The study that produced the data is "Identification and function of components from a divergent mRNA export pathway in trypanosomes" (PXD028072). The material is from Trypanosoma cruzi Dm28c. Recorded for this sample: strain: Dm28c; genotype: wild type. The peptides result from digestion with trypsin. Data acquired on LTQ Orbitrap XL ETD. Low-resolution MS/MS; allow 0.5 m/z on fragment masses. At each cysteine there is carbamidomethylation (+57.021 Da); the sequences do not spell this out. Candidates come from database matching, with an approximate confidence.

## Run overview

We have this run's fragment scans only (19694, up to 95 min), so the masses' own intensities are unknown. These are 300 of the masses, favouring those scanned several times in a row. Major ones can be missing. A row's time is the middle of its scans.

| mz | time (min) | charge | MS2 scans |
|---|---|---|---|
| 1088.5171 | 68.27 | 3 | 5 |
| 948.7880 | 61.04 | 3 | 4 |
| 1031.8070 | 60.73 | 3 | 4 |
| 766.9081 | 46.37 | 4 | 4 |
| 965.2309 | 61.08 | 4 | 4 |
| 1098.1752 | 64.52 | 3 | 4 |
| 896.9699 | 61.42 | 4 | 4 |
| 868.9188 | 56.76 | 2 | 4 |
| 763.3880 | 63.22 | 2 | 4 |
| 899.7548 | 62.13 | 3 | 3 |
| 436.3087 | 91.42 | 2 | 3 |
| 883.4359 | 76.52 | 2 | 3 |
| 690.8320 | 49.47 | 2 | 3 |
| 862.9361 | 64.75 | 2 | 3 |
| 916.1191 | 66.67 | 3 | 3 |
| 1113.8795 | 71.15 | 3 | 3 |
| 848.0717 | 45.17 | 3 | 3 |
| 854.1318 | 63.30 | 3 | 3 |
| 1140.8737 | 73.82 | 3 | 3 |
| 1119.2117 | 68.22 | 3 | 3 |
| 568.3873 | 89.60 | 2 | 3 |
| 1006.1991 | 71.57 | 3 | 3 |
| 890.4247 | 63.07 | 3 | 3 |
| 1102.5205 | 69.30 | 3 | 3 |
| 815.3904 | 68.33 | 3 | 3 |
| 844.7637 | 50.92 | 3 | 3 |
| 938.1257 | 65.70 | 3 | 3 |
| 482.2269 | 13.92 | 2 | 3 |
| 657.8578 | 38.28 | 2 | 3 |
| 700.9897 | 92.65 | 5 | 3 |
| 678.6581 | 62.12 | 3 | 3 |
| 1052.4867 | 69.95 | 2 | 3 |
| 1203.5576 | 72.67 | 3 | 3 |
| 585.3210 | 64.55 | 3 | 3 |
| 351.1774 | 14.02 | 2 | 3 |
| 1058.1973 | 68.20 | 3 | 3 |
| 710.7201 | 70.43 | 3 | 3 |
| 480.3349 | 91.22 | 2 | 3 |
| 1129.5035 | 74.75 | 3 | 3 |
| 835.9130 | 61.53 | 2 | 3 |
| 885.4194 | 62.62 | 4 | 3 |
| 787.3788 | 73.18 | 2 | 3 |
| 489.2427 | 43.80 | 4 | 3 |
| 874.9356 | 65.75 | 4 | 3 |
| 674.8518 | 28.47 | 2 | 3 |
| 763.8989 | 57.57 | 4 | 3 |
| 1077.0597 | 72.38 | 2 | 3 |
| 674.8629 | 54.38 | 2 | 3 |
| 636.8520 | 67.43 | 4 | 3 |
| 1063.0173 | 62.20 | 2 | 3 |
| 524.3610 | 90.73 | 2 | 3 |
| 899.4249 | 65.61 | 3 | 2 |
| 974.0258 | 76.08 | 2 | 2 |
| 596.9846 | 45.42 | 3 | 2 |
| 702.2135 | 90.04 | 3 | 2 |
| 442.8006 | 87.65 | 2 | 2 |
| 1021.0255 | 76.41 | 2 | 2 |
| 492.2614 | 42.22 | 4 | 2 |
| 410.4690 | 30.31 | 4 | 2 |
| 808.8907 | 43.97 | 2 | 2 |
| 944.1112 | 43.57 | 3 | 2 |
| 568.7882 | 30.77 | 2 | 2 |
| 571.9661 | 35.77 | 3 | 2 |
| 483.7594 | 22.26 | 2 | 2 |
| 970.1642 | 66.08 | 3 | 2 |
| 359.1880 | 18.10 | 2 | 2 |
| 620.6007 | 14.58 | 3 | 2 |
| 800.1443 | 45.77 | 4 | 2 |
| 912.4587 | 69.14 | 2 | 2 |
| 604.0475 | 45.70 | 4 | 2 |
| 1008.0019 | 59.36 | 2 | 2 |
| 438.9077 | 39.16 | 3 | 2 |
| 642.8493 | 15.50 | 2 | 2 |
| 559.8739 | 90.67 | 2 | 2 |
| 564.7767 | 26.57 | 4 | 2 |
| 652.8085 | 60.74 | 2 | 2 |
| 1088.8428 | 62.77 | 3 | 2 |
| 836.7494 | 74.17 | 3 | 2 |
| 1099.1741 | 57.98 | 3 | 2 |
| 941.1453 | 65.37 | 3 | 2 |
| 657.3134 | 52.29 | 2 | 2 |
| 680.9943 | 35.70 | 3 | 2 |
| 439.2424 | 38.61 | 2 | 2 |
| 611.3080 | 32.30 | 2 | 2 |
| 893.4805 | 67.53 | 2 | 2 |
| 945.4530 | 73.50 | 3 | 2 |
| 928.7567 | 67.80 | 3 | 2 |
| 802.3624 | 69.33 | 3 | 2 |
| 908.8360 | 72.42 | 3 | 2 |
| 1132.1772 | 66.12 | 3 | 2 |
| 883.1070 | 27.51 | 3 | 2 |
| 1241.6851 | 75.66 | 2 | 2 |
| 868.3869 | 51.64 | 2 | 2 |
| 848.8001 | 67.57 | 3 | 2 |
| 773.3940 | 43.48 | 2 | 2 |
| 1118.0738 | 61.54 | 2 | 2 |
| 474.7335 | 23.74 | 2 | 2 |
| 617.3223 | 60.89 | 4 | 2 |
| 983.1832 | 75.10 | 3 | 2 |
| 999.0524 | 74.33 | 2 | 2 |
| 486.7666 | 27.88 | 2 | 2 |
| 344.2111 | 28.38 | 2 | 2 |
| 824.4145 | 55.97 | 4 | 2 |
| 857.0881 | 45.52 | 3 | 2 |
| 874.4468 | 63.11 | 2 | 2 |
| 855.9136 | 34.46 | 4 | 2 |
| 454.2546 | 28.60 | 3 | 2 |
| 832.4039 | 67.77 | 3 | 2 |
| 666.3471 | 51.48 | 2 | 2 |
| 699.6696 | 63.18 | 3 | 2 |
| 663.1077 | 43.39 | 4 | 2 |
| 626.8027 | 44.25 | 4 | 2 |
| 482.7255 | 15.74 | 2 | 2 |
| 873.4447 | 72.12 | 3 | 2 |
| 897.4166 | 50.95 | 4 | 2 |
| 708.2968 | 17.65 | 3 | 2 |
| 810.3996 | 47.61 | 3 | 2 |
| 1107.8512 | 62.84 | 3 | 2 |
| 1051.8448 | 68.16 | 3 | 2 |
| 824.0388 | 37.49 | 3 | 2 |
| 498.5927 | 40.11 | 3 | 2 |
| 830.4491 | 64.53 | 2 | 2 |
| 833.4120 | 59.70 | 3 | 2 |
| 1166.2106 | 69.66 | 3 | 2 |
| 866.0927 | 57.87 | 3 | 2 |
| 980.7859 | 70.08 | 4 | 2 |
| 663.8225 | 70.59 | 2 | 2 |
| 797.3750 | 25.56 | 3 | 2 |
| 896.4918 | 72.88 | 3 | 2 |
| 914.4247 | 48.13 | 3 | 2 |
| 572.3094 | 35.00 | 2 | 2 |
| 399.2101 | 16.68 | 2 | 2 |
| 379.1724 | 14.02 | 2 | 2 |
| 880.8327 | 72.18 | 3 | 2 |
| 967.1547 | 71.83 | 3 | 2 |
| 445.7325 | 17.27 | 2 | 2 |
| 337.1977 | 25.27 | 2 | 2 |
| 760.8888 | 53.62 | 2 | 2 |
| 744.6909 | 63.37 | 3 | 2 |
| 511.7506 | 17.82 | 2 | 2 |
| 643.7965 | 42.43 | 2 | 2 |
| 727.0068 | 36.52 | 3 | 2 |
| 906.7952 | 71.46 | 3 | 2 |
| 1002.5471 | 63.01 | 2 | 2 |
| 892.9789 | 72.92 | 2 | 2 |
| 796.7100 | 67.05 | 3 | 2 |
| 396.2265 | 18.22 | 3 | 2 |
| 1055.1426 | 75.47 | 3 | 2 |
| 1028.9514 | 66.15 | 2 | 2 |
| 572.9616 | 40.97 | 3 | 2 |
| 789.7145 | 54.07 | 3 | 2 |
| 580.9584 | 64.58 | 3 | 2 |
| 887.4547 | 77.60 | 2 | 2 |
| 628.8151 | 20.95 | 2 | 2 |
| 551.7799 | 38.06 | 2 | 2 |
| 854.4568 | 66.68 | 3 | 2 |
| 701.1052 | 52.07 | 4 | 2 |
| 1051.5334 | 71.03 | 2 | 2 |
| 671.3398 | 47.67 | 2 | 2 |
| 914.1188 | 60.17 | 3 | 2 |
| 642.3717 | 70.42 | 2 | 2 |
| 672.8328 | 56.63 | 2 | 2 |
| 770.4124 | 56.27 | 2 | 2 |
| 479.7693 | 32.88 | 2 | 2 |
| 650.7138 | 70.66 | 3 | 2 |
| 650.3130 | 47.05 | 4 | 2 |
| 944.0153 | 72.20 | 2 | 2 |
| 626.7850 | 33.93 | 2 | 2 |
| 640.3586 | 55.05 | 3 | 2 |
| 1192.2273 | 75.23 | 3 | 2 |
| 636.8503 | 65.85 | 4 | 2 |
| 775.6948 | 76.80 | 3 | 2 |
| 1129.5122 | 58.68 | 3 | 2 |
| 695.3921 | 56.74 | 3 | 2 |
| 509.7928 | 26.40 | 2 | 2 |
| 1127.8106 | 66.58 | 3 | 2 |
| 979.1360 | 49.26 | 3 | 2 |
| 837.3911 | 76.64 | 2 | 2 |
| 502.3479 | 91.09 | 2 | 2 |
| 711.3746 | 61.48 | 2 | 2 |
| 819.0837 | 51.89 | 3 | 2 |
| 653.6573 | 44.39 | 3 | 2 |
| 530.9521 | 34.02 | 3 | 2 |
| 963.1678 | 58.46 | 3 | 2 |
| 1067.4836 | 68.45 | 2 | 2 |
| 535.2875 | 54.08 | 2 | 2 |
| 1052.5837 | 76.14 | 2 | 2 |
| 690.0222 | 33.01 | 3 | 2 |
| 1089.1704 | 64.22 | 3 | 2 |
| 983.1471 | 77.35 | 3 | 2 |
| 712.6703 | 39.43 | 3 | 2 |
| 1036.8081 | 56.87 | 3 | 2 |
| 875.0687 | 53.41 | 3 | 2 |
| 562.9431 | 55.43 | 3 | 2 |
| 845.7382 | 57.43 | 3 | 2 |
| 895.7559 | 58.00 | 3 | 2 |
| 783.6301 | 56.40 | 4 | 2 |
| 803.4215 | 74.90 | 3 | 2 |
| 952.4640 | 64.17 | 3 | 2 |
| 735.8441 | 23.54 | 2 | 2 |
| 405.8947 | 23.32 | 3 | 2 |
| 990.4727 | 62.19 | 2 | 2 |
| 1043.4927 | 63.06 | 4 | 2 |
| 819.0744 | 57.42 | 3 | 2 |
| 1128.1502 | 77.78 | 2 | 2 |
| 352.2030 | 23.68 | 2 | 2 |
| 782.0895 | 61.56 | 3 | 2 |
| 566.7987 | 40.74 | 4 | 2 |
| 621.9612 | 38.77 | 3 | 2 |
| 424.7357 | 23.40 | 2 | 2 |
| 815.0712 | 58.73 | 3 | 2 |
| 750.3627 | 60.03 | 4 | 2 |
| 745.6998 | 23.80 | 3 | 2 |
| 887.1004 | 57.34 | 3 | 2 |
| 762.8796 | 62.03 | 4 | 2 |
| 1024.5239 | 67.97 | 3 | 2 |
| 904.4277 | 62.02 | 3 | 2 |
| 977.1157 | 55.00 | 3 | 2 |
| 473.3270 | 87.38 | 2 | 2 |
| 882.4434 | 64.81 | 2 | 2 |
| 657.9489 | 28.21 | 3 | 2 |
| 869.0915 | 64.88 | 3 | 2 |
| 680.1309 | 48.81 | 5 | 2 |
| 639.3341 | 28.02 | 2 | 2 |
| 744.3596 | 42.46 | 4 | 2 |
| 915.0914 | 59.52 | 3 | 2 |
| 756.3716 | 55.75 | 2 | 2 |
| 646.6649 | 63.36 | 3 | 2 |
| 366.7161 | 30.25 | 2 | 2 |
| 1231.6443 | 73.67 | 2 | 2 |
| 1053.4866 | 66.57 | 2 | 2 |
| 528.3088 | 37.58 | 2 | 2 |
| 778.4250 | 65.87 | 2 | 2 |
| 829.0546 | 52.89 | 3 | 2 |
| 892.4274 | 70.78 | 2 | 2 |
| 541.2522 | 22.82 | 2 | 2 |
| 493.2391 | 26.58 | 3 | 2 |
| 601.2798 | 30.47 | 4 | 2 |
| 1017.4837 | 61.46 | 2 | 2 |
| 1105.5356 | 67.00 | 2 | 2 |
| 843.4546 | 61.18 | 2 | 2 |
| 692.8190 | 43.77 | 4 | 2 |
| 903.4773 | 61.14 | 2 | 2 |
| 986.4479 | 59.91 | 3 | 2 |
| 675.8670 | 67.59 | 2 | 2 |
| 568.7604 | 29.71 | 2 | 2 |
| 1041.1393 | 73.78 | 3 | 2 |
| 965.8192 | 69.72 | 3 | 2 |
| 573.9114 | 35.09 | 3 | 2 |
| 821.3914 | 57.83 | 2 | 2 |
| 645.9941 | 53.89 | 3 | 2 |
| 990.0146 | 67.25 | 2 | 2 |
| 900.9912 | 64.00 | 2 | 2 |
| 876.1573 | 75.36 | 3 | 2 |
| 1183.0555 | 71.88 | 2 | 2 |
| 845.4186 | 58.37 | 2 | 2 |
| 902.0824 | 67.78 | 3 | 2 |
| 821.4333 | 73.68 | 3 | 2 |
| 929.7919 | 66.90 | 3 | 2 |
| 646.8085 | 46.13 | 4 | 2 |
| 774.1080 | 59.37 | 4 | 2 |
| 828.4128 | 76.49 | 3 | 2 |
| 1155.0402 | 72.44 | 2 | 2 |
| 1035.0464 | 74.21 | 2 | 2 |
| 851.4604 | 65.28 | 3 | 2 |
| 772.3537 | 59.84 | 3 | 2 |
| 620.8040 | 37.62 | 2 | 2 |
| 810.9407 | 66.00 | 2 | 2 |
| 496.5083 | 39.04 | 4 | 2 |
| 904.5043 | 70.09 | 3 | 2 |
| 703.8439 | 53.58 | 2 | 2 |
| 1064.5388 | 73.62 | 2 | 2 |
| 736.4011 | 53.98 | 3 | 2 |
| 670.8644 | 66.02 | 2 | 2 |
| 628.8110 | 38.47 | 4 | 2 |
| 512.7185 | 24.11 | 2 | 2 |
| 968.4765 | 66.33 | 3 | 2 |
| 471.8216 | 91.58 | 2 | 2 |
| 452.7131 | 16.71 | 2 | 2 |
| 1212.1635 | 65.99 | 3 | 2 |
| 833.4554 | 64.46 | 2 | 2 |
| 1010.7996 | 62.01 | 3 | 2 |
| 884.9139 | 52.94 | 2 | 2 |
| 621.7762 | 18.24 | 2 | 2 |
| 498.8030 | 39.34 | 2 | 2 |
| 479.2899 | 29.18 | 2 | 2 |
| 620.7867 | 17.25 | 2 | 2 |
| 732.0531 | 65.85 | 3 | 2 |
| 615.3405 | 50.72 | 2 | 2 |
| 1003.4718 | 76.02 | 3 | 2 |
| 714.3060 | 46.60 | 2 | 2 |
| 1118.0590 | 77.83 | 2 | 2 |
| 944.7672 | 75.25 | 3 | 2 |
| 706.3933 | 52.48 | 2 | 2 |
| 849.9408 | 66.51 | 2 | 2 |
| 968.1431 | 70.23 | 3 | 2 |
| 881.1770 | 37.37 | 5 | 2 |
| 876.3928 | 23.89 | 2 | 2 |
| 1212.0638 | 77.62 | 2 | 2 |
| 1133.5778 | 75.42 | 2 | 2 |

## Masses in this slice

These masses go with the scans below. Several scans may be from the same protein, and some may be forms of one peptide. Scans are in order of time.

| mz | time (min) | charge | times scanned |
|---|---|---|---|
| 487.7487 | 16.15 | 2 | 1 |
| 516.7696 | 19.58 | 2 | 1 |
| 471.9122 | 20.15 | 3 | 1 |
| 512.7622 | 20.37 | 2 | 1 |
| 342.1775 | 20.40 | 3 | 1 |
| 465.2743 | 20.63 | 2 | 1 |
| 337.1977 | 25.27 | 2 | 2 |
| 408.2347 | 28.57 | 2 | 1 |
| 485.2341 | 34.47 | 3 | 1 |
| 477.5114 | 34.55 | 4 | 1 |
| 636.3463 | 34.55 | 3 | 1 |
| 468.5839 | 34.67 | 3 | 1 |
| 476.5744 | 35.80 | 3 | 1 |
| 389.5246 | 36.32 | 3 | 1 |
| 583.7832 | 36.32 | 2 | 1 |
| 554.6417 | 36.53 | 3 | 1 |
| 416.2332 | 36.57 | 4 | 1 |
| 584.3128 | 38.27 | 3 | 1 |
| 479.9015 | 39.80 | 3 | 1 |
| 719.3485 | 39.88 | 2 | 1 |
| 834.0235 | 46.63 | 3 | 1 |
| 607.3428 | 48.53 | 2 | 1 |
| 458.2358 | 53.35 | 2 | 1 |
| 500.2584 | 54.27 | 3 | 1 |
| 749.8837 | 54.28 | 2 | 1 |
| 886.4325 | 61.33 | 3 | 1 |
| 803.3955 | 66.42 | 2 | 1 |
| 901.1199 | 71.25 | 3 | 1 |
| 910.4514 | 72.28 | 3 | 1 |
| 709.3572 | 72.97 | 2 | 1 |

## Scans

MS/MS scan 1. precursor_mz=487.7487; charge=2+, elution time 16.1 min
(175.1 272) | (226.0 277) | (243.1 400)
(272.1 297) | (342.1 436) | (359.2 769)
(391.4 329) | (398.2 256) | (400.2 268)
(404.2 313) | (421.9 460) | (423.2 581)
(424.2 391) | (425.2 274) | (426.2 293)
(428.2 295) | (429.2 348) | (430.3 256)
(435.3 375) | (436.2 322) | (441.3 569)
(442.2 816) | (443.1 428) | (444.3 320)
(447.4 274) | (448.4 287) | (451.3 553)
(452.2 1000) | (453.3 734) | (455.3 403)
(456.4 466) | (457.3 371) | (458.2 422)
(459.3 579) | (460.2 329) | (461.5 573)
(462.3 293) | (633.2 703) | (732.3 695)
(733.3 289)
Peptide: NQVNDKEK
Assignment confidence: likely, 80%
Protein: Glucose-regulated protein 78 (TCDM_08367, V5BCB8), if the peptide is right
Ion assignments: y5+ = 633.2; y6+ = 732.3; b3+ = 342.1; b2+ = 243.1; y3+ = 404.2; y6+ isotope = 733.3; b2-NH3+ = 226.0

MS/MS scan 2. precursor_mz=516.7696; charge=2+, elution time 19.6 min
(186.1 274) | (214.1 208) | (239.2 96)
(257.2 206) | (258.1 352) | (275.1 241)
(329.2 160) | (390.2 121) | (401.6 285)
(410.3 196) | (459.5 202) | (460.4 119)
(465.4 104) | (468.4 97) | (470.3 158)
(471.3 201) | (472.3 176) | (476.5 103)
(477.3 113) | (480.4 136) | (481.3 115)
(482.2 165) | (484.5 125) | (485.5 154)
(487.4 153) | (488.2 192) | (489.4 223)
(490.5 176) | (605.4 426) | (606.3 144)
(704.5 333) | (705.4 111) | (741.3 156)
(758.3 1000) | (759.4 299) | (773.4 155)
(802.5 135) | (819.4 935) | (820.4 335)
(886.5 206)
Peptide: NVDVSKDQK
Assignment confidence: probable, 95%
Protein: Glucose-regulated protein 78 (TCDM_08367, V5BCB8)
Ion assignments: b7+ = 758.3; y7+ = 819.4; y5+ = 605.4; y2-NH3+ = 258.1; y7+ isotope = 820.4; y6+ = 704.5; b7+ isotope = 759.4; a2+ = 186.1; y2+ = 275.1; b2+ = 214.1; b8+ = 886.5; y2-H2O+ = 257.2; y7++ or b4-H2O+ = 410.3; b3+ = 329.2; b7-NH3+ = 741.3; y5+ isotope = 606.3; y3+ = 390.2; y6+ isotope = 705.4

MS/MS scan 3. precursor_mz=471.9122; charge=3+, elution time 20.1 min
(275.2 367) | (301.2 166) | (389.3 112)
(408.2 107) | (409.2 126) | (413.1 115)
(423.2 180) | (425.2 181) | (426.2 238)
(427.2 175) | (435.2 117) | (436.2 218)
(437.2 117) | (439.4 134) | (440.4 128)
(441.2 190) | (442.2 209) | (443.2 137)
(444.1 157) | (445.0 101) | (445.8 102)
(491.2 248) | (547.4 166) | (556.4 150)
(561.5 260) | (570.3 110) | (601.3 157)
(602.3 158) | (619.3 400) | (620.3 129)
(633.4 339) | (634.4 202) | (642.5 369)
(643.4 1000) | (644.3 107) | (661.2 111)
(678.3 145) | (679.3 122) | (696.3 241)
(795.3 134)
Peptide: KYSDTTVQTDKK
Assignment confidence: confident, 99%
Protein: Glucose-regulated protein 78 (TCDM_08367, V5BCB8)
Ion assignments: y11++ = 643.4; y5+ = 619.3; y2+ = 275.2; y4+ = 491.2; b6+ = 696.3; y5-NH3+ = 602.3; y5-H2O+ = 601.3; b7+ = 795.3; y5+ isotope = 620.3; b10++ = 570.3

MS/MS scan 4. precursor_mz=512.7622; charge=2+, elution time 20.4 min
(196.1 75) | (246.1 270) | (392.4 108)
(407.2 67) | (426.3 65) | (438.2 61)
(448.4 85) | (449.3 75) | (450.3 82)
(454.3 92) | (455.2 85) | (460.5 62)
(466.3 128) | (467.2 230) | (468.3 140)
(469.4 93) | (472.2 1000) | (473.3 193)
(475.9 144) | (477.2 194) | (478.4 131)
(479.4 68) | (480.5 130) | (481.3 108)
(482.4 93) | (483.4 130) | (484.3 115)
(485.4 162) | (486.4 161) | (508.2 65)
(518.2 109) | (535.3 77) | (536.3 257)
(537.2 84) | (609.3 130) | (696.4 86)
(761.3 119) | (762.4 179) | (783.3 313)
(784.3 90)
Peptide: QLSSHPEAR
Assignment confidence: confident, 99%
Protein: Glucose-regulated protein 78 (TCDM_08367, V5BCB8)
Ion assignments: y4+ = 472.2; y7+ = 783.3; y2+ = 246.1; b5-NH3+ = 536.3; y4+ isotope = 473.3; b7-NH3+ = 762.4; y5+ = 609.3; b7-H2O+ = 761.3; y7++ = 392.4; y4-H2O+ = 454.3; y7+ isotope = 784.3; y6+ = 696.4; b5-NH3+ isotope = 537.2; b5-H2O+ = 535.3

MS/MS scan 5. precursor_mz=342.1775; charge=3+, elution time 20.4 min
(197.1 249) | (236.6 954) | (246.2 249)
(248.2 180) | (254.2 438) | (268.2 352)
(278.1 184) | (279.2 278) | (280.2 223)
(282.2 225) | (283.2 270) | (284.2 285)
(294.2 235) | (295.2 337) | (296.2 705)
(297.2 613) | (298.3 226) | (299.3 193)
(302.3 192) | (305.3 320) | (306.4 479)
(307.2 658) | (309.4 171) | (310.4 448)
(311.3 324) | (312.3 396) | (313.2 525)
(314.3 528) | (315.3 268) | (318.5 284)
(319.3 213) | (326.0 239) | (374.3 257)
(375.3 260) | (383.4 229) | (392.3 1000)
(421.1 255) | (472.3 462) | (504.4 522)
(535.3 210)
The same neutral mass as scan 4, in a different charge state and at about the same time. Recurring here: scan 4's y2+, y4+ and y7++.
Peptide: QLSSHPEAR
Assignment confidence: confident, 98%
Protein: Glucose-regulated protein 78 (TCDM_08367, V5BCB8)
Ion assignments: y7++ = 392.3; y4++ = 236.6; y4+ = 472.3; y5++ = 305.3; y3+ = 375.3; y2+ = 246.2; b6++ = 326.0

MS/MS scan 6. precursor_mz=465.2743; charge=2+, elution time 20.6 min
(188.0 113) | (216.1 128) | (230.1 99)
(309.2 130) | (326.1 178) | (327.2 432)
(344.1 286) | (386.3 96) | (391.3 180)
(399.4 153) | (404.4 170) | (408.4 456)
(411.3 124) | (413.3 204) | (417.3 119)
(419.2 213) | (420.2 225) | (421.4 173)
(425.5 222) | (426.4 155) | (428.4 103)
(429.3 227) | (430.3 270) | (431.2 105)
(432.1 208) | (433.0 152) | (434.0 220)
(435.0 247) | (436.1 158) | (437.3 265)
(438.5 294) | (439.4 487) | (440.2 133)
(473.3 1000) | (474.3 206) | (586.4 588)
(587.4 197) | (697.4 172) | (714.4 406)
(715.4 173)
Peptide: NTQIPTKK
Assignment confidence: confident, 99%
Protein: Glucose-regulated protein 78 (TCDM_08367, V5BCB8)
Ion assignments: y4+ = 473.3; y5+ = 586.4; y7++ = 408.4; b3-NH3+ = 327.2; y6+ = 714.4; b3+ = 344.1; y4+ isotope = 474.3; y5+ isotope = 587.4; b3-H2O+ = 326.1; y6+ isotope = 715.4; y6-NH3+ = 697.4; b2+ = 216.1; a2+ = 188.0

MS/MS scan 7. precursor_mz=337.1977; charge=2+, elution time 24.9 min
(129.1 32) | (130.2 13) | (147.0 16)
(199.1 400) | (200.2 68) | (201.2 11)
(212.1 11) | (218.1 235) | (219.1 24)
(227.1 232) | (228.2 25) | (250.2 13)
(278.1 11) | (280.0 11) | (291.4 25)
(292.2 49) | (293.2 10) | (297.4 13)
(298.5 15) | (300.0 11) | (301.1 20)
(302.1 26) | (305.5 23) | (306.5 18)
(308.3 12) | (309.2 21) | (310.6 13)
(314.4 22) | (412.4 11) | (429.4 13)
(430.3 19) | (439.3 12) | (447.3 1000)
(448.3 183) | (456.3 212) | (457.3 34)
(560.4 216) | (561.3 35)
Peptide: LIGDGAK
Assignment confidence: probable, 85%
Protein: Glucose-regulated protein 78 (TCDM_08367, V5BCB8)
Ion assignments: y5+ = 447.3; a2+ = 199.1; y2+ = 218.1; b2+ = 227.1; y6+ = 560.4; b5+ = 456.3; y5+ isotope = 448.3; y6+ isotope = 561.3; b5+ isotope = 457.3; y1-H2O+ = 129.1

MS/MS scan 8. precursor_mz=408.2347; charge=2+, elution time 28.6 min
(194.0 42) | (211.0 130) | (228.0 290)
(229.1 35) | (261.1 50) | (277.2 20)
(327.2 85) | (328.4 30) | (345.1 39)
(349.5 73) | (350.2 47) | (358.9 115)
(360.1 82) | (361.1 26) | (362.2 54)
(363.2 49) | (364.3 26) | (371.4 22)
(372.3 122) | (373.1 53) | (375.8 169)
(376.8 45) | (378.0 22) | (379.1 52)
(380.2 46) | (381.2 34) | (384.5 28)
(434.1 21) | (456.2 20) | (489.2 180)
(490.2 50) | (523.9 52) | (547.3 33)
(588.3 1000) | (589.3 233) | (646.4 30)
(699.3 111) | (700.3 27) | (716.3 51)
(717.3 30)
Peptide: VQVEVGGK
Assignment confidence: confident, 99%
Protein: Glucose-regulated protein 78 (TCDM_08367, V5BCB8)
Ion assignments: y6+ = 588.3; b2+ = 228.0; y6+ isotope = 589.3; y5+ = 489.2; b2-NH3+ = 211.0; y7++ = 358.9; y7-NH3+ = 699.3; b3+ = 327.2; y7+ = 716.3; y3+ = 261.1; y5+ isotope = 490.2; y7+ isotope = 717.3; y7-NH3+ isotope = 700.3; b4+ = 456.2

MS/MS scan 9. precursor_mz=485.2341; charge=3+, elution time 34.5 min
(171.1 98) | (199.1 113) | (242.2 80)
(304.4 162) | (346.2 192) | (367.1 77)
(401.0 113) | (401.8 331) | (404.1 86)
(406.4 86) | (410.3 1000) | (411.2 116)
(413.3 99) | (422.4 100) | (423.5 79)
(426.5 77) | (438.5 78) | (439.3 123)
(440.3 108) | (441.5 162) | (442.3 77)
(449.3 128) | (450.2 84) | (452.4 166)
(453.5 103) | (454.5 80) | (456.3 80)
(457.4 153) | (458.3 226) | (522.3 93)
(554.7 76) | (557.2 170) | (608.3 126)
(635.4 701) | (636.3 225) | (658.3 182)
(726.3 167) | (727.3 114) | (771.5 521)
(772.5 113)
Peptide: GDVHIIPNDM(+15.99)GNR
Assignment confidence: probable, 90%
Protein: Glucose-regulated protein 78 (TCDM_08367, V5BCB8)
Ion assignments: y7++ = 410.3; b6+ = 635.4; b6+ isotope = 636.3; y3+ = 346.2; y5+ = 608.3; b5+ = 522.3; b7++ = 367.1; b10++ = 554.7

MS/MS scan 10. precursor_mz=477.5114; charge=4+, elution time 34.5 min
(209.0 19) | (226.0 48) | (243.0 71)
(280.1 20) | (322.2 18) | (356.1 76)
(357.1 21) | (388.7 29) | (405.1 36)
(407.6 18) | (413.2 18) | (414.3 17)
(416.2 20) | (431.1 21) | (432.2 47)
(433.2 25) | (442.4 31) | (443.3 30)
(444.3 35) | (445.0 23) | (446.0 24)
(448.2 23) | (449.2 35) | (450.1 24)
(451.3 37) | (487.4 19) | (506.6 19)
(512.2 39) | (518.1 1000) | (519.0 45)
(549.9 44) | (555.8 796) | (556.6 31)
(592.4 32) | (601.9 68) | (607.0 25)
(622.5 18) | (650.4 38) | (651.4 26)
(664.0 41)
Peptide: NQLPQNPHNTIYAIKR
Assignment confidence: confident, 99%
Protein: Glucose-regulated protein 78 (TCDM_08367, V5BCB8)
Ion assignments: y13+++ = 518.1; y14+++ = 555.8; b3+ = 356.1; b2+ = 243.0; y11++ = 664.0; y5+ = 650.4; y10++ = 607.0; b3+ isotope = 357.1

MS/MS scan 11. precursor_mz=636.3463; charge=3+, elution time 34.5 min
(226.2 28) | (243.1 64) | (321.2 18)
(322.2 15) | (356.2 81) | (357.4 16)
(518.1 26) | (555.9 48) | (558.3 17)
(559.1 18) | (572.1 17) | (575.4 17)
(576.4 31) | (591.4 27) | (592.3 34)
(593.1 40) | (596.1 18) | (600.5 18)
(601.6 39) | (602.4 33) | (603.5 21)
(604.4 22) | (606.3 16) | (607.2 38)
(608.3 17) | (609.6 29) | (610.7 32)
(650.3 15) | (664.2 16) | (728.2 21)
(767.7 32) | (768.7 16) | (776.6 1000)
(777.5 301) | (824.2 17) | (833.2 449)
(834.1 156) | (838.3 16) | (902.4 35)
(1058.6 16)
Same neutral mass as scan 10, at another charge and at about the same time. The peaks in common include scan 10's b2+, b3+, y10++, y13+++ and y14+++.
Peptide: NQLPQNPHNTIYAIKR
Assignment confidence: probable, 90%
Protein: Glucose-regulated protein 78 (TCDM_08367, V5BCB8)
Ion assignments: y13++ = 776.6; y14++ = 833.2; b3+ = 356.2; b2+ = 243.1; y14+++ = 555.9; y10++ = 607.2; b2-NH3+ = 226.2; y13+++ = 518.1; y12++ = 728.2; b3+ isotope = 357.4

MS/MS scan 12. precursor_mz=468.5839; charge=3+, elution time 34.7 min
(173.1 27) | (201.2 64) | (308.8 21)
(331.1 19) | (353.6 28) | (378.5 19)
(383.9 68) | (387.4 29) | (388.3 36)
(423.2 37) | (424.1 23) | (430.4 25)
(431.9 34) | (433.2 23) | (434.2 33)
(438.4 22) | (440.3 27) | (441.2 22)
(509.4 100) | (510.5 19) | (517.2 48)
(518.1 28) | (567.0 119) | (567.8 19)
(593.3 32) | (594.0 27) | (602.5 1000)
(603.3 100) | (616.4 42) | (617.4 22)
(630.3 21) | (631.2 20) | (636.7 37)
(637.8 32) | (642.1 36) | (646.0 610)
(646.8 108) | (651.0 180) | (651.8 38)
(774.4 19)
Peptide: LSADDKSAVEAAVK
Assignment confidence: confident, 99%
Protein: Glucose-regulated protein 78 (TCDM_08367, V5BCB8)
Ion assignments: y12++ = 602.5; y13++ = 646.0; y11++ = 567.0; y10++ = 509.4; b2+ = 201.2; y6+ = 616.4; y4+ = 388.3; b4+ = 387.4; a2+ = 173.1; y6+ isotope = 617.4; y6++ = 308.8; y8+ = 774.4

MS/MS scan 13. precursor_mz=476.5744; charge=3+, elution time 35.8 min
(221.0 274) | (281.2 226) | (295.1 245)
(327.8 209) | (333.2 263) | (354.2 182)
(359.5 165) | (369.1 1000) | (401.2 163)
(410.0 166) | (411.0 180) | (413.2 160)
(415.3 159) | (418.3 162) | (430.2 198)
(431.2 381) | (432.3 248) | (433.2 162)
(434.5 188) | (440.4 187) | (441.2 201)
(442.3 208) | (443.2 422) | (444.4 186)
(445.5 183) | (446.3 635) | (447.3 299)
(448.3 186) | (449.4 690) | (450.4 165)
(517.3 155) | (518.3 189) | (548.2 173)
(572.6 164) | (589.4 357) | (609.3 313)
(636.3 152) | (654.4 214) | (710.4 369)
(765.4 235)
Peptide: M(+15.99)KEIAETYLGEK
Assignment confidence: confident, 99%
Protein: Glucose-regulated protein 78 (TCDM_08367, V5BCB8)
Ion assignments: y4+ = 446.3; y6+ = 710.4; b5+ = 589.4; y5+ = 609.3; y3+ = 333.2; b4+ = 518.3; b9++ = 548.2; b7-H2O++ = 401.2

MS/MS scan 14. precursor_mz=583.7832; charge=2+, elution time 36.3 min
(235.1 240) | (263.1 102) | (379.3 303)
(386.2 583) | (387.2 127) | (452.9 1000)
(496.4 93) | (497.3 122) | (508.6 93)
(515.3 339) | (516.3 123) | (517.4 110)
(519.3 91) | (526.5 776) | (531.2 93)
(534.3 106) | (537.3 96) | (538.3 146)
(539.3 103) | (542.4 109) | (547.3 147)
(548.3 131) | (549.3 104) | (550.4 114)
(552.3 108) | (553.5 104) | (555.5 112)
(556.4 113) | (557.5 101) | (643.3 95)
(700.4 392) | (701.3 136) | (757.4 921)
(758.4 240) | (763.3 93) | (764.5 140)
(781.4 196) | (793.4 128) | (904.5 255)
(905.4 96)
Peptide: DFFGGKEPNR
Assignment confidence: confident, 99%
Protein: Glucose-regulated protein 78 (TCDM_08367, V5BCB8)
Ion assignments: y8++ = 452.9; y7+ = 757.4; y9++ = 526.5; y3+ = 386.2; y6+ = 700.4; y4+ = 515.3; y7++ = 379.3; y8+ = 904.5; a2+ = 235.1; y7+ isotope = 758.4; b7+ = 781.4; y6+ isotope = 701.3; y3+ isotope = 387.2; y4+ isotope = 516.3; b2+ = 263.1; y8+ isotope = 905.4; y5+ = 643.3; b7-H2O+ = 763.3

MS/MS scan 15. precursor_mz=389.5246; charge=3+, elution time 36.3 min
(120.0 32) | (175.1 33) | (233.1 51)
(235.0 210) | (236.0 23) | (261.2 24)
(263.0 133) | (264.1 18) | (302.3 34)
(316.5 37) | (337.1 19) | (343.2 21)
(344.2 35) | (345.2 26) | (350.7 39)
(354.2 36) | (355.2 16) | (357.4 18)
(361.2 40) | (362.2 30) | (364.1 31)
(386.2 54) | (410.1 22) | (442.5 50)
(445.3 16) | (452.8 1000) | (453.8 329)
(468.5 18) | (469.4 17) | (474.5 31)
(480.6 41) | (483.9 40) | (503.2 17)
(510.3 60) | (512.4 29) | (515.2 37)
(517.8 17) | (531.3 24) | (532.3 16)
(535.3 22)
Same neutral mass as scan 14, at another charge and at about the same time. Recurring here: that scan's b2+, y3+, y4+ and y8++.
Peptide: DFFGGKEPNR
Assignment confidence: confident, 98%
Protein: Glucose-regulated protein 78 (TCDM_08367, V5BCB8)
Ion assignments: y8++ = 452.8; a2+ = 235.0; b2+ = 263.0; y3+ = 386.2; y6++ = 350.7; y4+ = 515.2; y1+ = 175.1; Imm-F = 120.0; b3+ = 410.1

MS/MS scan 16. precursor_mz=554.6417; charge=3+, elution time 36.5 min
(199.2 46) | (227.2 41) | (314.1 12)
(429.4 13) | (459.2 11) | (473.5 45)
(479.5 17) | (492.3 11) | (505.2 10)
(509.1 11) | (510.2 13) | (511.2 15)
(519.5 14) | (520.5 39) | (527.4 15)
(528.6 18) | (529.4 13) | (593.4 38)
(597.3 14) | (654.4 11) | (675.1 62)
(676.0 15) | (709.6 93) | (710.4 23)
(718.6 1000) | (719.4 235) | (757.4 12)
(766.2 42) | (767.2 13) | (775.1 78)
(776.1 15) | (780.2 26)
Peptide: LLSYEVVADKDGKPK
Assignment confidence: confident, 99%
Protein: Glucose-regulated protein 78 (TCDM_08367, V5BCB8)
Ion assignments: y13++ = 718.6; y13-H2O++ or b13++ = 709.6; y14++ = 775.1; y12++ = 675.1; a2+ = 199.2; y11++ = 593.4

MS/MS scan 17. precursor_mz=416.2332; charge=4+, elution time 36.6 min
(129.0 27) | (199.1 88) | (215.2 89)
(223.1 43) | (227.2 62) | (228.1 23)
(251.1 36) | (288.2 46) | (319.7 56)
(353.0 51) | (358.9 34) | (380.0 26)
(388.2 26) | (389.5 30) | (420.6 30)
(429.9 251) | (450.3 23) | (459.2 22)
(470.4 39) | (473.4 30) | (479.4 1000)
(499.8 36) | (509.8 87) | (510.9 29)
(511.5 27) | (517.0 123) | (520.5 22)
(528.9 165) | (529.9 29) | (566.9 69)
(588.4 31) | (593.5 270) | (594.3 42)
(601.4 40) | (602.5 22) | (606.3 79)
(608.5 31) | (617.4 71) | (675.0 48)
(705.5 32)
Peptide: LLSYEVVADKDGKPK
Assignment confidence: confident, 99%
Protein: Glucose-regulated protein 78 (TCDM_08367, V5BCB8)
Ion assignments: y9++ = 479.4; y11++ = 593.5; y8++ = 429.9; y10++ = 528.9; y14+++ = 517.0; y4++ = 215.2; a2+ = 199.1; b5+ = 606.3; b11++ = 617.4; y12++ = 675.0; b6+ = 705.5; b5-H2O+ = 588.4; b4-H2O+ = 459.2

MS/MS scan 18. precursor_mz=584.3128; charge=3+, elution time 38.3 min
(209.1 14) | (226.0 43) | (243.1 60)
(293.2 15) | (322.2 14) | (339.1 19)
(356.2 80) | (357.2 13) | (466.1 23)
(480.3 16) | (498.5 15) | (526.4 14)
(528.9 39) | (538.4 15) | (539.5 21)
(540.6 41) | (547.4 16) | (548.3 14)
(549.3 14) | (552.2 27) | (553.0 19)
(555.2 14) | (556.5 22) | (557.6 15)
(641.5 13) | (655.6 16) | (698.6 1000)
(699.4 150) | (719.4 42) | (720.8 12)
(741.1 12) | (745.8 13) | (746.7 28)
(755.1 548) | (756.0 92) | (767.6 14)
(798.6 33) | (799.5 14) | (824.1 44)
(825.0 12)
Compared with scan 10, the neutral mass is about 156.10 Da lighter. The peaks in common include scan 10's b2+ and b3+. Moved by the same mass, divided by the ion's charge: that scan's y10++ to 528.9 (y9++ here), y13+++ to 466.1 (y12+++ here).
Peptide: NQLPQNPHNTIYAIK
Assignment confidence: probable, 90%
Protein: Glucose-regulated protein 78 (TCDM_08367, V5BCB8)
Ion assignments: y12++ = 698.6; y13++ = 755.1; b3+ = 356.2; b2+ = 243.1; b2-NH3+ = 226.0; y9++ = 528.9; y12+++ = 466.1; b3+ isotope = 357.2

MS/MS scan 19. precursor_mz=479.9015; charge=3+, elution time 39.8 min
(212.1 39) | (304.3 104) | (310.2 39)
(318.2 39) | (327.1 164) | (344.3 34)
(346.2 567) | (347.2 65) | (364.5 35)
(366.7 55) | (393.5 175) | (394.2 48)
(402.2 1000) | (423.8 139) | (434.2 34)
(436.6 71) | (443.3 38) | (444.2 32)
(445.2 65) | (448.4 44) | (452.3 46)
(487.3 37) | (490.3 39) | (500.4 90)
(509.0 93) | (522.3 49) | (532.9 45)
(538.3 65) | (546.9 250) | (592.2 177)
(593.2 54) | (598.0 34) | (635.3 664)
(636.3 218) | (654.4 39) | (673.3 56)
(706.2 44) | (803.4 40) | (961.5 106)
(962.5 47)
Compared with scan 9, this peptide measures about 16.00 Da lighter. The peaks in common include that scan's b5+, b6+, b7++ and y3+. Shifted by that mass, divided by the ion's charge: scan 9's b10++ to 546.9, y5+ to 592.2, y7++ to 402.2.
Peptide: GDVHIIPNDMGNR
Assignment confidence: confident, 99%
Protein: Glucose-regulated protein 78 (TCDM_08367, V5BCB8)
Ion assignments: y7++ = 402.2; b6+ = 635.3; y3+ = 346.2; b10++ = 546.9; b6+ isotope = 636.3; y5+ = 592.2; y7-H2O++ or y7-NH3++ = 393.5; b8++ = 423.8; b9+ = 961.5; b7++ = 366.7; y5+ isotope = 593.2; b5+ = 522.3; b9+ isotope = 962.5; y6+ = 706.2; y7+ = 803.4; b6++ = 318.2

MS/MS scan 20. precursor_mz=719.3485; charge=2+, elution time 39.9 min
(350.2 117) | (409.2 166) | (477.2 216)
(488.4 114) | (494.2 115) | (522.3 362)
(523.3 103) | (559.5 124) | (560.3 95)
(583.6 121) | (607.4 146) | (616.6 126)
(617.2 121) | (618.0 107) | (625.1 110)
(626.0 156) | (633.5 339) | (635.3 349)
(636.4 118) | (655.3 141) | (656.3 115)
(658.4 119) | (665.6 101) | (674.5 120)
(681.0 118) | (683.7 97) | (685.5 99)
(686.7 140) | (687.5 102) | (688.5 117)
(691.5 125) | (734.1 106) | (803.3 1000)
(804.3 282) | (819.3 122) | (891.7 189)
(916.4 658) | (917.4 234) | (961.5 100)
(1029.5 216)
Same neutral mass as scan 19, at another charge and at about the same time. Shared peaks include scan 19's b5+, b6+, b9+ and y7+.
Peptide: GDVHIIPNDMGNR
Assignment confidence: confident, 99%
Protein: Glucose-regulated protein 78 (TCDM_08367, V5BCB8)
Ion assignments: y7+ = 803.3; y8+ = 916.4; b5+ = 522.3; b6+ = 635.3; y11++ = 633.5; y7+ isotope = 804.3; y8+ isotope = 917.4; y9+ = 1029.5; y4+ = 477.2; b4+ = 409.2; a6+ = 607.4; b6-H2O+ = 617.2; b6+ isotope = 636.4; a5+ = 494.2; b5+ isotope = 523.3; b9+ = 961.5

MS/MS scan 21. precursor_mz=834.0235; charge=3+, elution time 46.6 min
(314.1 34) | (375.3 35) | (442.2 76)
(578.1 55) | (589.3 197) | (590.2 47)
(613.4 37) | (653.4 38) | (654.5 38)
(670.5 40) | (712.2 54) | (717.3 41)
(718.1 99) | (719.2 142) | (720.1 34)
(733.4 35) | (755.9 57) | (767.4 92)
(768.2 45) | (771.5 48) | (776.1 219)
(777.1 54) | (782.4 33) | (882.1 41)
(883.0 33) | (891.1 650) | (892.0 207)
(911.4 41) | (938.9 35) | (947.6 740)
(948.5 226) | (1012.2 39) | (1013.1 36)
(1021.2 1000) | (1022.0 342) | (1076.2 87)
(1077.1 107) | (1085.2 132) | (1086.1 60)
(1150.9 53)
Peptide: EAMQFLDDNPNADKEEYDEAR
Assignment confidence: confident, 99%
Protein: Glucose-regulated protein 78 (TCDM_08367, V5BCB8)
Ion assignments: y17++ = 1021.2; y16++ = 947.6; y15++ = 891.1; y13++ = 776.1; b5-H2O+ = 589.3; y12++ = 719.2; y18++ = 1085.2; y18-H2O++ = 1076.2; b4-H2O+ = 442.2; y7+ = 911.4; y11++ = 670.5; y5+ = 653.4; y10++ = 613.4; y3+ = 375.3; b3-H2O+ = 314.1; y6+ = 782.4

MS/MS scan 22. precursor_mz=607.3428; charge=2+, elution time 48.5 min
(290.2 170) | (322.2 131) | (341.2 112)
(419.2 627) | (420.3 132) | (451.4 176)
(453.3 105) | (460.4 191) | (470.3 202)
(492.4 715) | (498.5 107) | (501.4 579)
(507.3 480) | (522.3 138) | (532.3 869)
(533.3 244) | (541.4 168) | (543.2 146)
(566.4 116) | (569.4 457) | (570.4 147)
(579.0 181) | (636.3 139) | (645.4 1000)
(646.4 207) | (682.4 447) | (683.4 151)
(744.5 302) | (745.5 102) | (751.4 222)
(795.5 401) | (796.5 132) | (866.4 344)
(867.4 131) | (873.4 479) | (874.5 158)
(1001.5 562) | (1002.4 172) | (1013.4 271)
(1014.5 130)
Peptide: VIQEVLLEDR
Assignment confidence: confident, 99%
Protein: Signal recognition particle receptor like protein (TCDM_02299, V5DNM6)
Ion assignments: y5+ = 645.4; y4+ = 532.3; y3+ = 419.2; y8++ = 501.4; y8+ = 1001.5; y7+ = 873.4; b5+ = 569.4; b6+ = 682.4; b7+ = 795.5; y6+ = 744.5; y4+ isotope = 533.3; y5+ isotope = 646.4; b4+ = 470.3; y8+ isotope = 1002.4; y2+ = 290.2; a5+ = 541.4; y7+ isotope = 874.5; b6+ isotope = 683.4; b5+ isotope = 570.4; y3+ isotope = 420.3; b7+ isotope = 796.5; b3+ = 341.2; b4-NH3+ = 453.3; y6+ isotope = 745.5

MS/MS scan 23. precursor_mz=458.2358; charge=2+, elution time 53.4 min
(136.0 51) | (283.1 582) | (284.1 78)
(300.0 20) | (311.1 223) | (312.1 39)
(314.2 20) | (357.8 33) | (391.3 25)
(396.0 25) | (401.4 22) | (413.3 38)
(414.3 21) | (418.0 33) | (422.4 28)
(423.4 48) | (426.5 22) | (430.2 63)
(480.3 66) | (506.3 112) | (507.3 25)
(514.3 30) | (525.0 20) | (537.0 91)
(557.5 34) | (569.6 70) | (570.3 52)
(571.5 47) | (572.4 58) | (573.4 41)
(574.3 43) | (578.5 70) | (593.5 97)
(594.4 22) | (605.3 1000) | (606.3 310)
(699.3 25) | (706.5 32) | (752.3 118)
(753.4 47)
Peptide: YFVDMLK
Assignment confidence: probable, 95%
Protein: Glucose-regulated protein 78 (TCDM_08367, V5BCB8)
Ion assignments: y5+ = 605.3; a2+ = 283.1; y5+ isotope = 606.3; b2+ = 311.1; y6+ = 752.3; y4+ = 506.3; y6+ isotope = 753.4; y3+ = 391.3

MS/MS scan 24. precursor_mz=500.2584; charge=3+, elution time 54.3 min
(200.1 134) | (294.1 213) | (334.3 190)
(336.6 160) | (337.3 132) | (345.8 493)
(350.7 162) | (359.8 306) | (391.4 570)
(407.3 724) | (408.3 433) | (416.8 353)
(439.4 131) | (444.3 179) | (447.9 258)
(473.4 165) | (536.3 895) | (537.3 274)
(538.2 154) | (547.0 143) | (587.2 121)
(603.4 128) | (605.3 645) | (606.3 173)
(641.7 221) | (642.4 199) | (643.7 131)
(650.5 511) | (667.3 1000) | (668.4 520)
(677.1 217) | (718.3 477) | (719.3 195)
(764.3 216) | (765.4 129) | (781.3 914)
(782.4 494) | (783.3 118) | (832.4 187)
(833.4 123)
Peptide: AKFEELNMELFK
Assignment confidence: confident, 99%
Protein: Glucose-regulated protein 78 (TCDM_08367, V5BCB8)
Ion assignments: y5+ = 667.3; y6+ = 781.3; y4+ = 536.3; y3+ = 407.3; b5+ = 605.3; y6++ = 391.4; y5+ isotope = 668.4; y10++ = 650.5; y6+ isotope = 782.4; b6+ = 718.3; b7++ = 416.8; b6++ = 359.8; y4+ isotope = 537.3; y7++ = 447.9; b11++ = 677.1; y6-NH3+ = 764.3; y2+ = 294.1; b6+ isotope = 719.3; y5++ = 334.3; b7+ = 832.4; b5+ isotope = 606.3; b8-H2O++ = 473.4; b6-H2O++ = 350.7; b9++ = 547.0; b2+ = 200.1; y6-NH3+ isotope = 765.4; b10++ = 603.4; b7+ isotope = 833.4; b5-H2O+ = 587.2

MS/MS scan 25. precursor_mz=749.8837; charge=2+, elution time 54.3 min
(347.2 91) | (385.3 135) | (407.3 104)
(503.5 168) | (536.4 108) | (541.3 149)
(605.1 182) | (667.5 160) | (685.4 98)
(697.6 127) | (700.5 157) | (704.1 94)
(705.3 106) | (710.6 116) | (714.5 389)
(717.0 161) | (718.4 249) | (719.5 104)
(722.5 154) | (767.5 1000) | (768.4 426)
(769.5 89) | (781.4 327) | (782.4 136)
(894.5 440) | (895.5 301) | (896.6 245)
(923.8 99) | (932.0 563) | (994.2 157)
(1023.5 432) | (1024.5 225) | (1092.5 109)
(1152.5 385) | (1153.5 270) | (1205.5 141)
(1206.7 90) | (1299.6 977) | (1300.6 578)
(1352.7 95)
Same neutral mass as scan 24, in a different charge state and at about the same time. The peaks in common include that scan's b6+, y3+, y4+, y5+ and y6+.
Peptide: AKFEELNMELFK
Assignment confidence: confident, 99%
Protein: Glucose-regulated protein 78 (TCDM_08367, V5BCB8)
Ion assignments: y10+ = 1299.6; y10+ isotope = 1300.6; y7+ = 894.5; y8+ = 1023.5; y11++ = 714.5; y9+ = 1152.5; y6+ = 781.4; y7+ isotope = 895.5; y9+ isotope = 1153.5; b6+ = 718.4; y8+ isotope = 1024.5; y8-H2O++ = 503.5; y5+ = 667.5; b10+ = 1205.5; y6+ isotope = 782.4; b9+ = 1092.5; y4+ = 536.4; b6+ isotope = 719.5; y3+ = 407.3; b11+ = 1352.7; b3+ = 347.2; b10+ isotope = 1206.7

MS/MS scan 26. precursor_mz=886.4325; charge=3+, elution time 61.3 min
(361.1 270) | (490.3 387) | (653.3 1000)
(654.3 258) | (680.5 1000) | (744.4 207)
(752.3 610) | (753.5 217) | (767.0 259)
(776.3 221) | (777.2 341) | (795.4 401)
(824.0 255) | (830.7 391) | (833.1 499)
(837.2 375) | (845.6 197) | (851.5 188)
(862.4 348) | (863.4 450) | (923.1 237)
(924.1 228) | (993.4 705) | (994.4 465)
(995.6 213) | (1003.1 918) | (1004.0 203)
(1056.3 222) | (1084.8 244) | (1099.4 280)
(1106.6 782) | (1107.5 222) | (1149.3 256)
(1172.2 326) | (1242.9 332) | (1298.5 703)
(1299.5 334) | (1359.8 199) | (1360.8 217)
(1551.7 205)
Peptide: SQVFSTYQDNQPGVLIQVYEGER
Assignment confidence: confident, 99%
Protein: Glucose-regulated protein 78 (TCDM_08367, V5BCB8)
Ion assignments: y12++ = 680.5; y5+ = 653.3; b18++ = 1003.1; y9+ = 1106.6; y8+ = 993.4; b11+ = 1298.5; y6+ = 752.3; b15++ = 833.1; y8+ isotope = 994.4; y7-NH3+ = 863.4; b7-H2O+ = 795.4; y4+ = 490.3; y7-H2O+ = 862.4; b11+ isotope = 1299.5; y20++ = 1172.2; y3+ = 361.1; y5+ isotope = 654.3; b20++ = 1149.3; b15-H2O++ = 824.0; b19++ = 1084.8; y16++ = 923.1; b9+ = 1056.3; y9+ isotope = 1107.5; b14++ = 776.3; y6+ isotope = 753.5; y13++ = 744.4; b14+ = 1551.7; y12+ = 1359.8

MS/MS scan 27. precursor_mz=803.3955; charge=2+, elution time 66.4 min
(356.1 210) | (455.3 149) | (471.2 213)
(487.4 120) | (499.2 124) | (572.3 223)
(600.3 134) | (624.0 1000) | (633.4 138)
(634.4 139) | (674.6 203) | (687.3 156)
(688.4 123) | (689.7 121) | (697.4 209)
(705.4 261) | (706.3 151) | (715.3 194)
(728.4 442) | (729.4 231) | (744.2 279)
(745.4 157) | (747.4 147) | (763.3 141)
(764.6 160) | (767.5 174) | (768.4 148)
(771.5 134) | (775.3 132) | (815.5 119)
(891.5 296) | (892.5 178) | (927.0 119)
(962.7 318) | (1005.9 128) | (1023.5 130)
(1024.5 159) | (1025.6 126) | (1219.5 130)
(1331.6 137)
Peptide: (-17.03)-QFTPEEVSAM(+15.99)VLQK
Assignment confidence: confident, 99%
Protein: Glucose-regulated protein 78 (TCDM_08367, V5BCB8)
Ion assignments: y11++ = 624.0; y8+ = 891.5; y6+ = 705.4; b6-H2O+ = 697.4; y12++ = 674.6; b6+ = 715.3; y8+ isotope = 892.5; a6+ or y6-H2O+ = 687.3; y6+ isotope = 706.3; y5+ = 634.4; b12+ = 1331.6; y7-NH3+ = 775.3; y4+ = 487.4

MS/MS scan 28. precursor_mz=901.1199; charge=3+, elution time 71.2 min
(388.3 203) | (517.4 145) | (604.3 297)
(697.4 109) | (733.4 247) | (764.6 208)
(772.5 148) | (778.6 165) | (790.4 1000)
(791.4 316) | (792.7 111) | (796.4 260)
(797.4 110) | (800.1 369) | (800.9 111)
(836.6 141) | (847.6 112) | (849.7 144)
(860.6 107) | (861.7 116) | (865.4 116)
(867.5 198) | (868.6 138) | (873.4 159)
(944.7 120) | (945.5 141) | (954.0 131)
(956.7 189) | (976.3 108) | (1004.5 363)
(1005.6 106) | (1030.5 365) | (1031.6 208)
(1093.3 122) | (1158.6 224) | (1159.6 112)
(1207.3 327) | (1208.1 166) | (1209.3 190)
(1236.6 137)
Peptide: GINPDEAVAYGAAVQAAVLTGESEVGGR
Assignment confidence: probable, 90%
Protein: Glucose-regulated protein 78 (TCDM_08367, V5BCB8)
Ion assignments: y8+ = 790.4; b17++ = 800.1; b10+ = 1030.5; y10+ = 1004.5; b25++ = 1207.3; y8+ isotope = 791.4; y6+ = 604.3; b8+ = 796.4; y7+ = 733.4; b12+ = 1158.6; b16++ = 764.6; b10+ isotope = 1031.6; y4+ = 388.3; b9+ = 867.5; y25++ = 1209.3; b20++ = 956.7; y9-H2O+ = 873.4; y16++ or y8-H2O+ = 772.5; y5+ = 517.4; b18++ = 849.7; y18++ = 836.6; b9+ isotope = 868.6; b23++ = 1093.3; b12+ isotope = 1159.6; b8+ isotope = 797.4; b7+ = 697.4; y10+ isotope = 1005.6

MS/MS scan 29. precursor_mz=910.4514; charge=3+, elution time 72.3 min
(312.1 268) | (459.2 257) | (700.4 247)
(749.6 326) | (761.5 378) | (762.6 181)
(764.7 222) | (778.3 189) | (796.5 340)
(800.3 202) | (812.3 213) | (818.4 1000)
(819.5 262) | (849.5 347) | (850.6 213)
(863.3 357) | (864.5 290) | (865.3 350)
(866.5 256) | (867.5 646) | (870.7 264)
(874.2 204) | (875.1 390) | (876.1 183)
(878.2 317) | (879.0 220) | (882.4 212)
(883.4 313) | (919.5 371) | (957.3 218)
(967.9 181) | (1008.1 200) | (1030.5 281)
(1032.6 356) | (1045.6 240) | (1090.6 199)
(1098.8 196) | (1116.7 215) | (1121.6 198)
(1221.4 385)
Peptide: GINPDEAVAYGAAVQAAVLTGES(+27.99)EVGGR
Assignment confidence: unlikely, 35%
Protein: Glucose-regulated protein 78 (TCDM_08367, V5BCB8), if the peptide is right
Ion assignments: y8+ = 818.4; b9+ = 867.5; b25++ = 1221.4; y7+ = 761.5; y9+ = 919.5; y10+ = 1032.6; b18++ or b9-H2O+ = 849.5; b8+ = 796.5; b10+ = 1030.5; y8+ isotope = 819.5; b16++ = 764.7; b17++ or y8-H2O+ = 800.3; y21-H2O++ = 1008.1; y7+ isotope = 762.6; y20++ = 967.9

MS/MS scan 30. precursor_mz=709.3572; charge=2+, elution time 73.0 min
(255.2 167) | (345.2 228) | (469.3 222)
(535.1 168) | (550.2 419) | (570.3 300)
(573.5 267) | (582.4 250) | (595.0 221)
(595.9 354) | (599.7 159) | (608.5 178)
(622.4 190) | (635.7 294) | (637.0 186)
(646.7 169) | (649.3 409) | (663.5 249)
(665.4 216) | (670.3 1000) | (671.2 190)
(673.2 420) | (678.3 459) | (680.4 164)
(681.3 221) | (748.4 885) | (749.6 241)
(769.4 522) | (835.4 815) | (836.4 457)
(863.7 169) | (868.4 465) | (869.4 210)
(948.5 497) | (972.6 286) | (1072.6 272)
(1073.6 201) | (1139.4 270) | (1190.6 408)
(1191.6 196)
Peptide: VMQPDVVVSALME
Assignment confidence: probable, 90%
Protein: Signal recognition particle receptor like protein (TCDM_02299, V5DNM6)
Ion assignments: b6+ = 670.3; y7+ = 748.4; b7+ = 769.4; b8+ = 868.4; y5+ = 550.2; y6+ = 649.3; y7+ isotope = 749.6; b8+ isotope = 869.4; b6+ isotope = 671.2

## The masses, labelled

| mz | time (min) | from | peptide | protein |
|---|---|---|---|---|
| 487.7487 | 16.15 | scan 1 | NQVNDKEK (uncertain) | Glucose-regulated protein 78 (V5BCB8), if the peptide is right |
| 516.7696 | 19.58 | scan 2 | NVDVSKDQK | Glucose-regulated protein 78 (V5BCB8) |
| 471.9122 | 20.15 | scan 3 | KYSDTTVQTDKK | Glucose-regulated protein 78 (V5BCB8) |
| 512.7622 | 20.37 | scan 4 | QLSSHPEAR | Glucose-regulated protein 78 (V5BCB8) |
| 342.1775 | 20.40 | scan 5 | QLSSHPEAR | Glucose-regulated protein 78 (V5BCB8) |
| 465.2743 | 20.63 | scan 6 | NTQIPTKK | Glucose-regulated protein 78 (V5BCB8) |
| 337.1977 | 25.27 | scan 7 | LIGDGAK | Glucose-regulated protein 78 (V5BCB8) |
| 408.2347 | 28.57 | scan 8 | VQVEVGGK | Glucose-regulated protein 78 (V5BCB8) |
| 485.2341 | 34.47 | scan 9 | GDVHIIPNDM(+15.99)GNR | Glucose-regulated protein 78 (V5BCB8) |
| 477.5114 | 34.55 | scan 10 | NQLPQNPHNTIYAIKR | Glucose-regulated protein 78 (V5BCB8) |
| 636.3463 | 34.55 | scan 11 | NQLPQNPHNTIYAIKR | Glucose-regulated protein 78 (V5BCB8) |
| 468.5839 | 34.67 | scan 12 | LSADDKSAVEAAVK | Glucose-regulated protein 78 (V5BCB8) |
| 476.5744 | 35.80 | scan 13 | M(+15.99)KEIAETYLGEK | Glucose-regulated protein 78 (V5BCB8) |
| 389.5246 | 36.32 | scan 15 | DFFGGKEPNR | Glucose-regulated protein 78 (V5BCB8) |
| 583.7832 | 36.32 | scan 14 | DFFGGKEPNR | Glucose-regulated protein 78 (V5BCB8) |
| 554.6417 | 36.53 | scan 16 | LLSYEVVADKDGKPK | Glucose-regulated protein 78 (V5BCB8) |
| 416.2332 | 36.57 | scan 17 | LLSYEVVADKDGKPK | Glucose-regulated protein 78 (V5BCB8) |
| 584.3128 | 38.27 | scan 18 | NQLPQNPHNTIYAIK | Glucose-regulated protein 78 (V5BCB8) |
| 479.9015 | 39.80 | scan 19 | GDVHIIPNDMGNR | Glucose-regulated protein 78 (V5BCB8) |
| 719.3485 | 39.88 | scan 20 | GDVHIIPNDMGNR | Glucose-regulated protein 78 (V5BCB8) |
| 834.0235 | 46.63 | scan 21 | EAMQFLDDNPNADKEEYDEAR | Glucose-regulated protein 78 (V5BCB8) |
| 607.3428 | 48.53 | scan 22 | VIQEVLLEDR | Signal recognition particle receptor like protein (V5DNM6) |
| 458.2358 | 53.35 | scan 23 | YFVDMLK | Glucose-regulated protein 78 (V5BCB8) |
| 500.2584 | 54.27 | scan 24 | AKFEELNMELFK | Glucose-regulated protein 78 (V5BCB8) |
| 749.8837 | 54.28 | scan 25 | AKFEELNMELFK | Glucose-regulated protein 78 (V5BCB8) |
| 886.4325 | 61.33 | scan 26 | SQVFSTYQDNQPGVLIQVYEGER | Glucose-regulated protein 78 (V5BCB8) |
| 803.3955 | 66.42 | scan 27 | (-17.03)-QFTPEEVSAM(+15.99)VLQK | Glucose-regulated protein 78 (V5BCB8) |
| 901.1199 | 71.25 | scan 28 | GINPDEAVAYGAAVQAAVLTGESEVGGR | Glucose-regulated protein 78 (V5BCB8) |
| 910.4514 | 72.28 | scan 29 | GINPDEAVAYGAAVQAAVLTGES(+27.99)EVGGR (only a guess) | Glucose-regulated protein 78 (V5BCB8), if the peptide is right |
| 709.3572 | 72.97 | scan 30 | VMQPDVVVSALME | Signal recognition particle receptor like protein (V5DNM6) |

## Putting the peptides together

- Scans 2, 3, 4, 5, 6, 7, 8, 9, 10, 11, 12, 13, 14, 15, 16, 17, 18, 19, 20, 21, 23, 24, 25, 26, 27 and 28: 19 peptides of Glucose-regulated protein 78 (TCDM_08367, V5BCB8). These scans cover residues 47-59, 73-95, 100-134, 137-162, 262-268, 272-280, 295-303, 322-333, 374-411, 438-468 and 584-618 of its 651 residues. Scans 1 and 29 may belong here too.
- Scans 22 and 30: 2 peptides of Signal recognition particle receptor like protein (TCDM_02299, V5DNM6). These scans cover residues 32-41 and 562-574 of its 574 residues.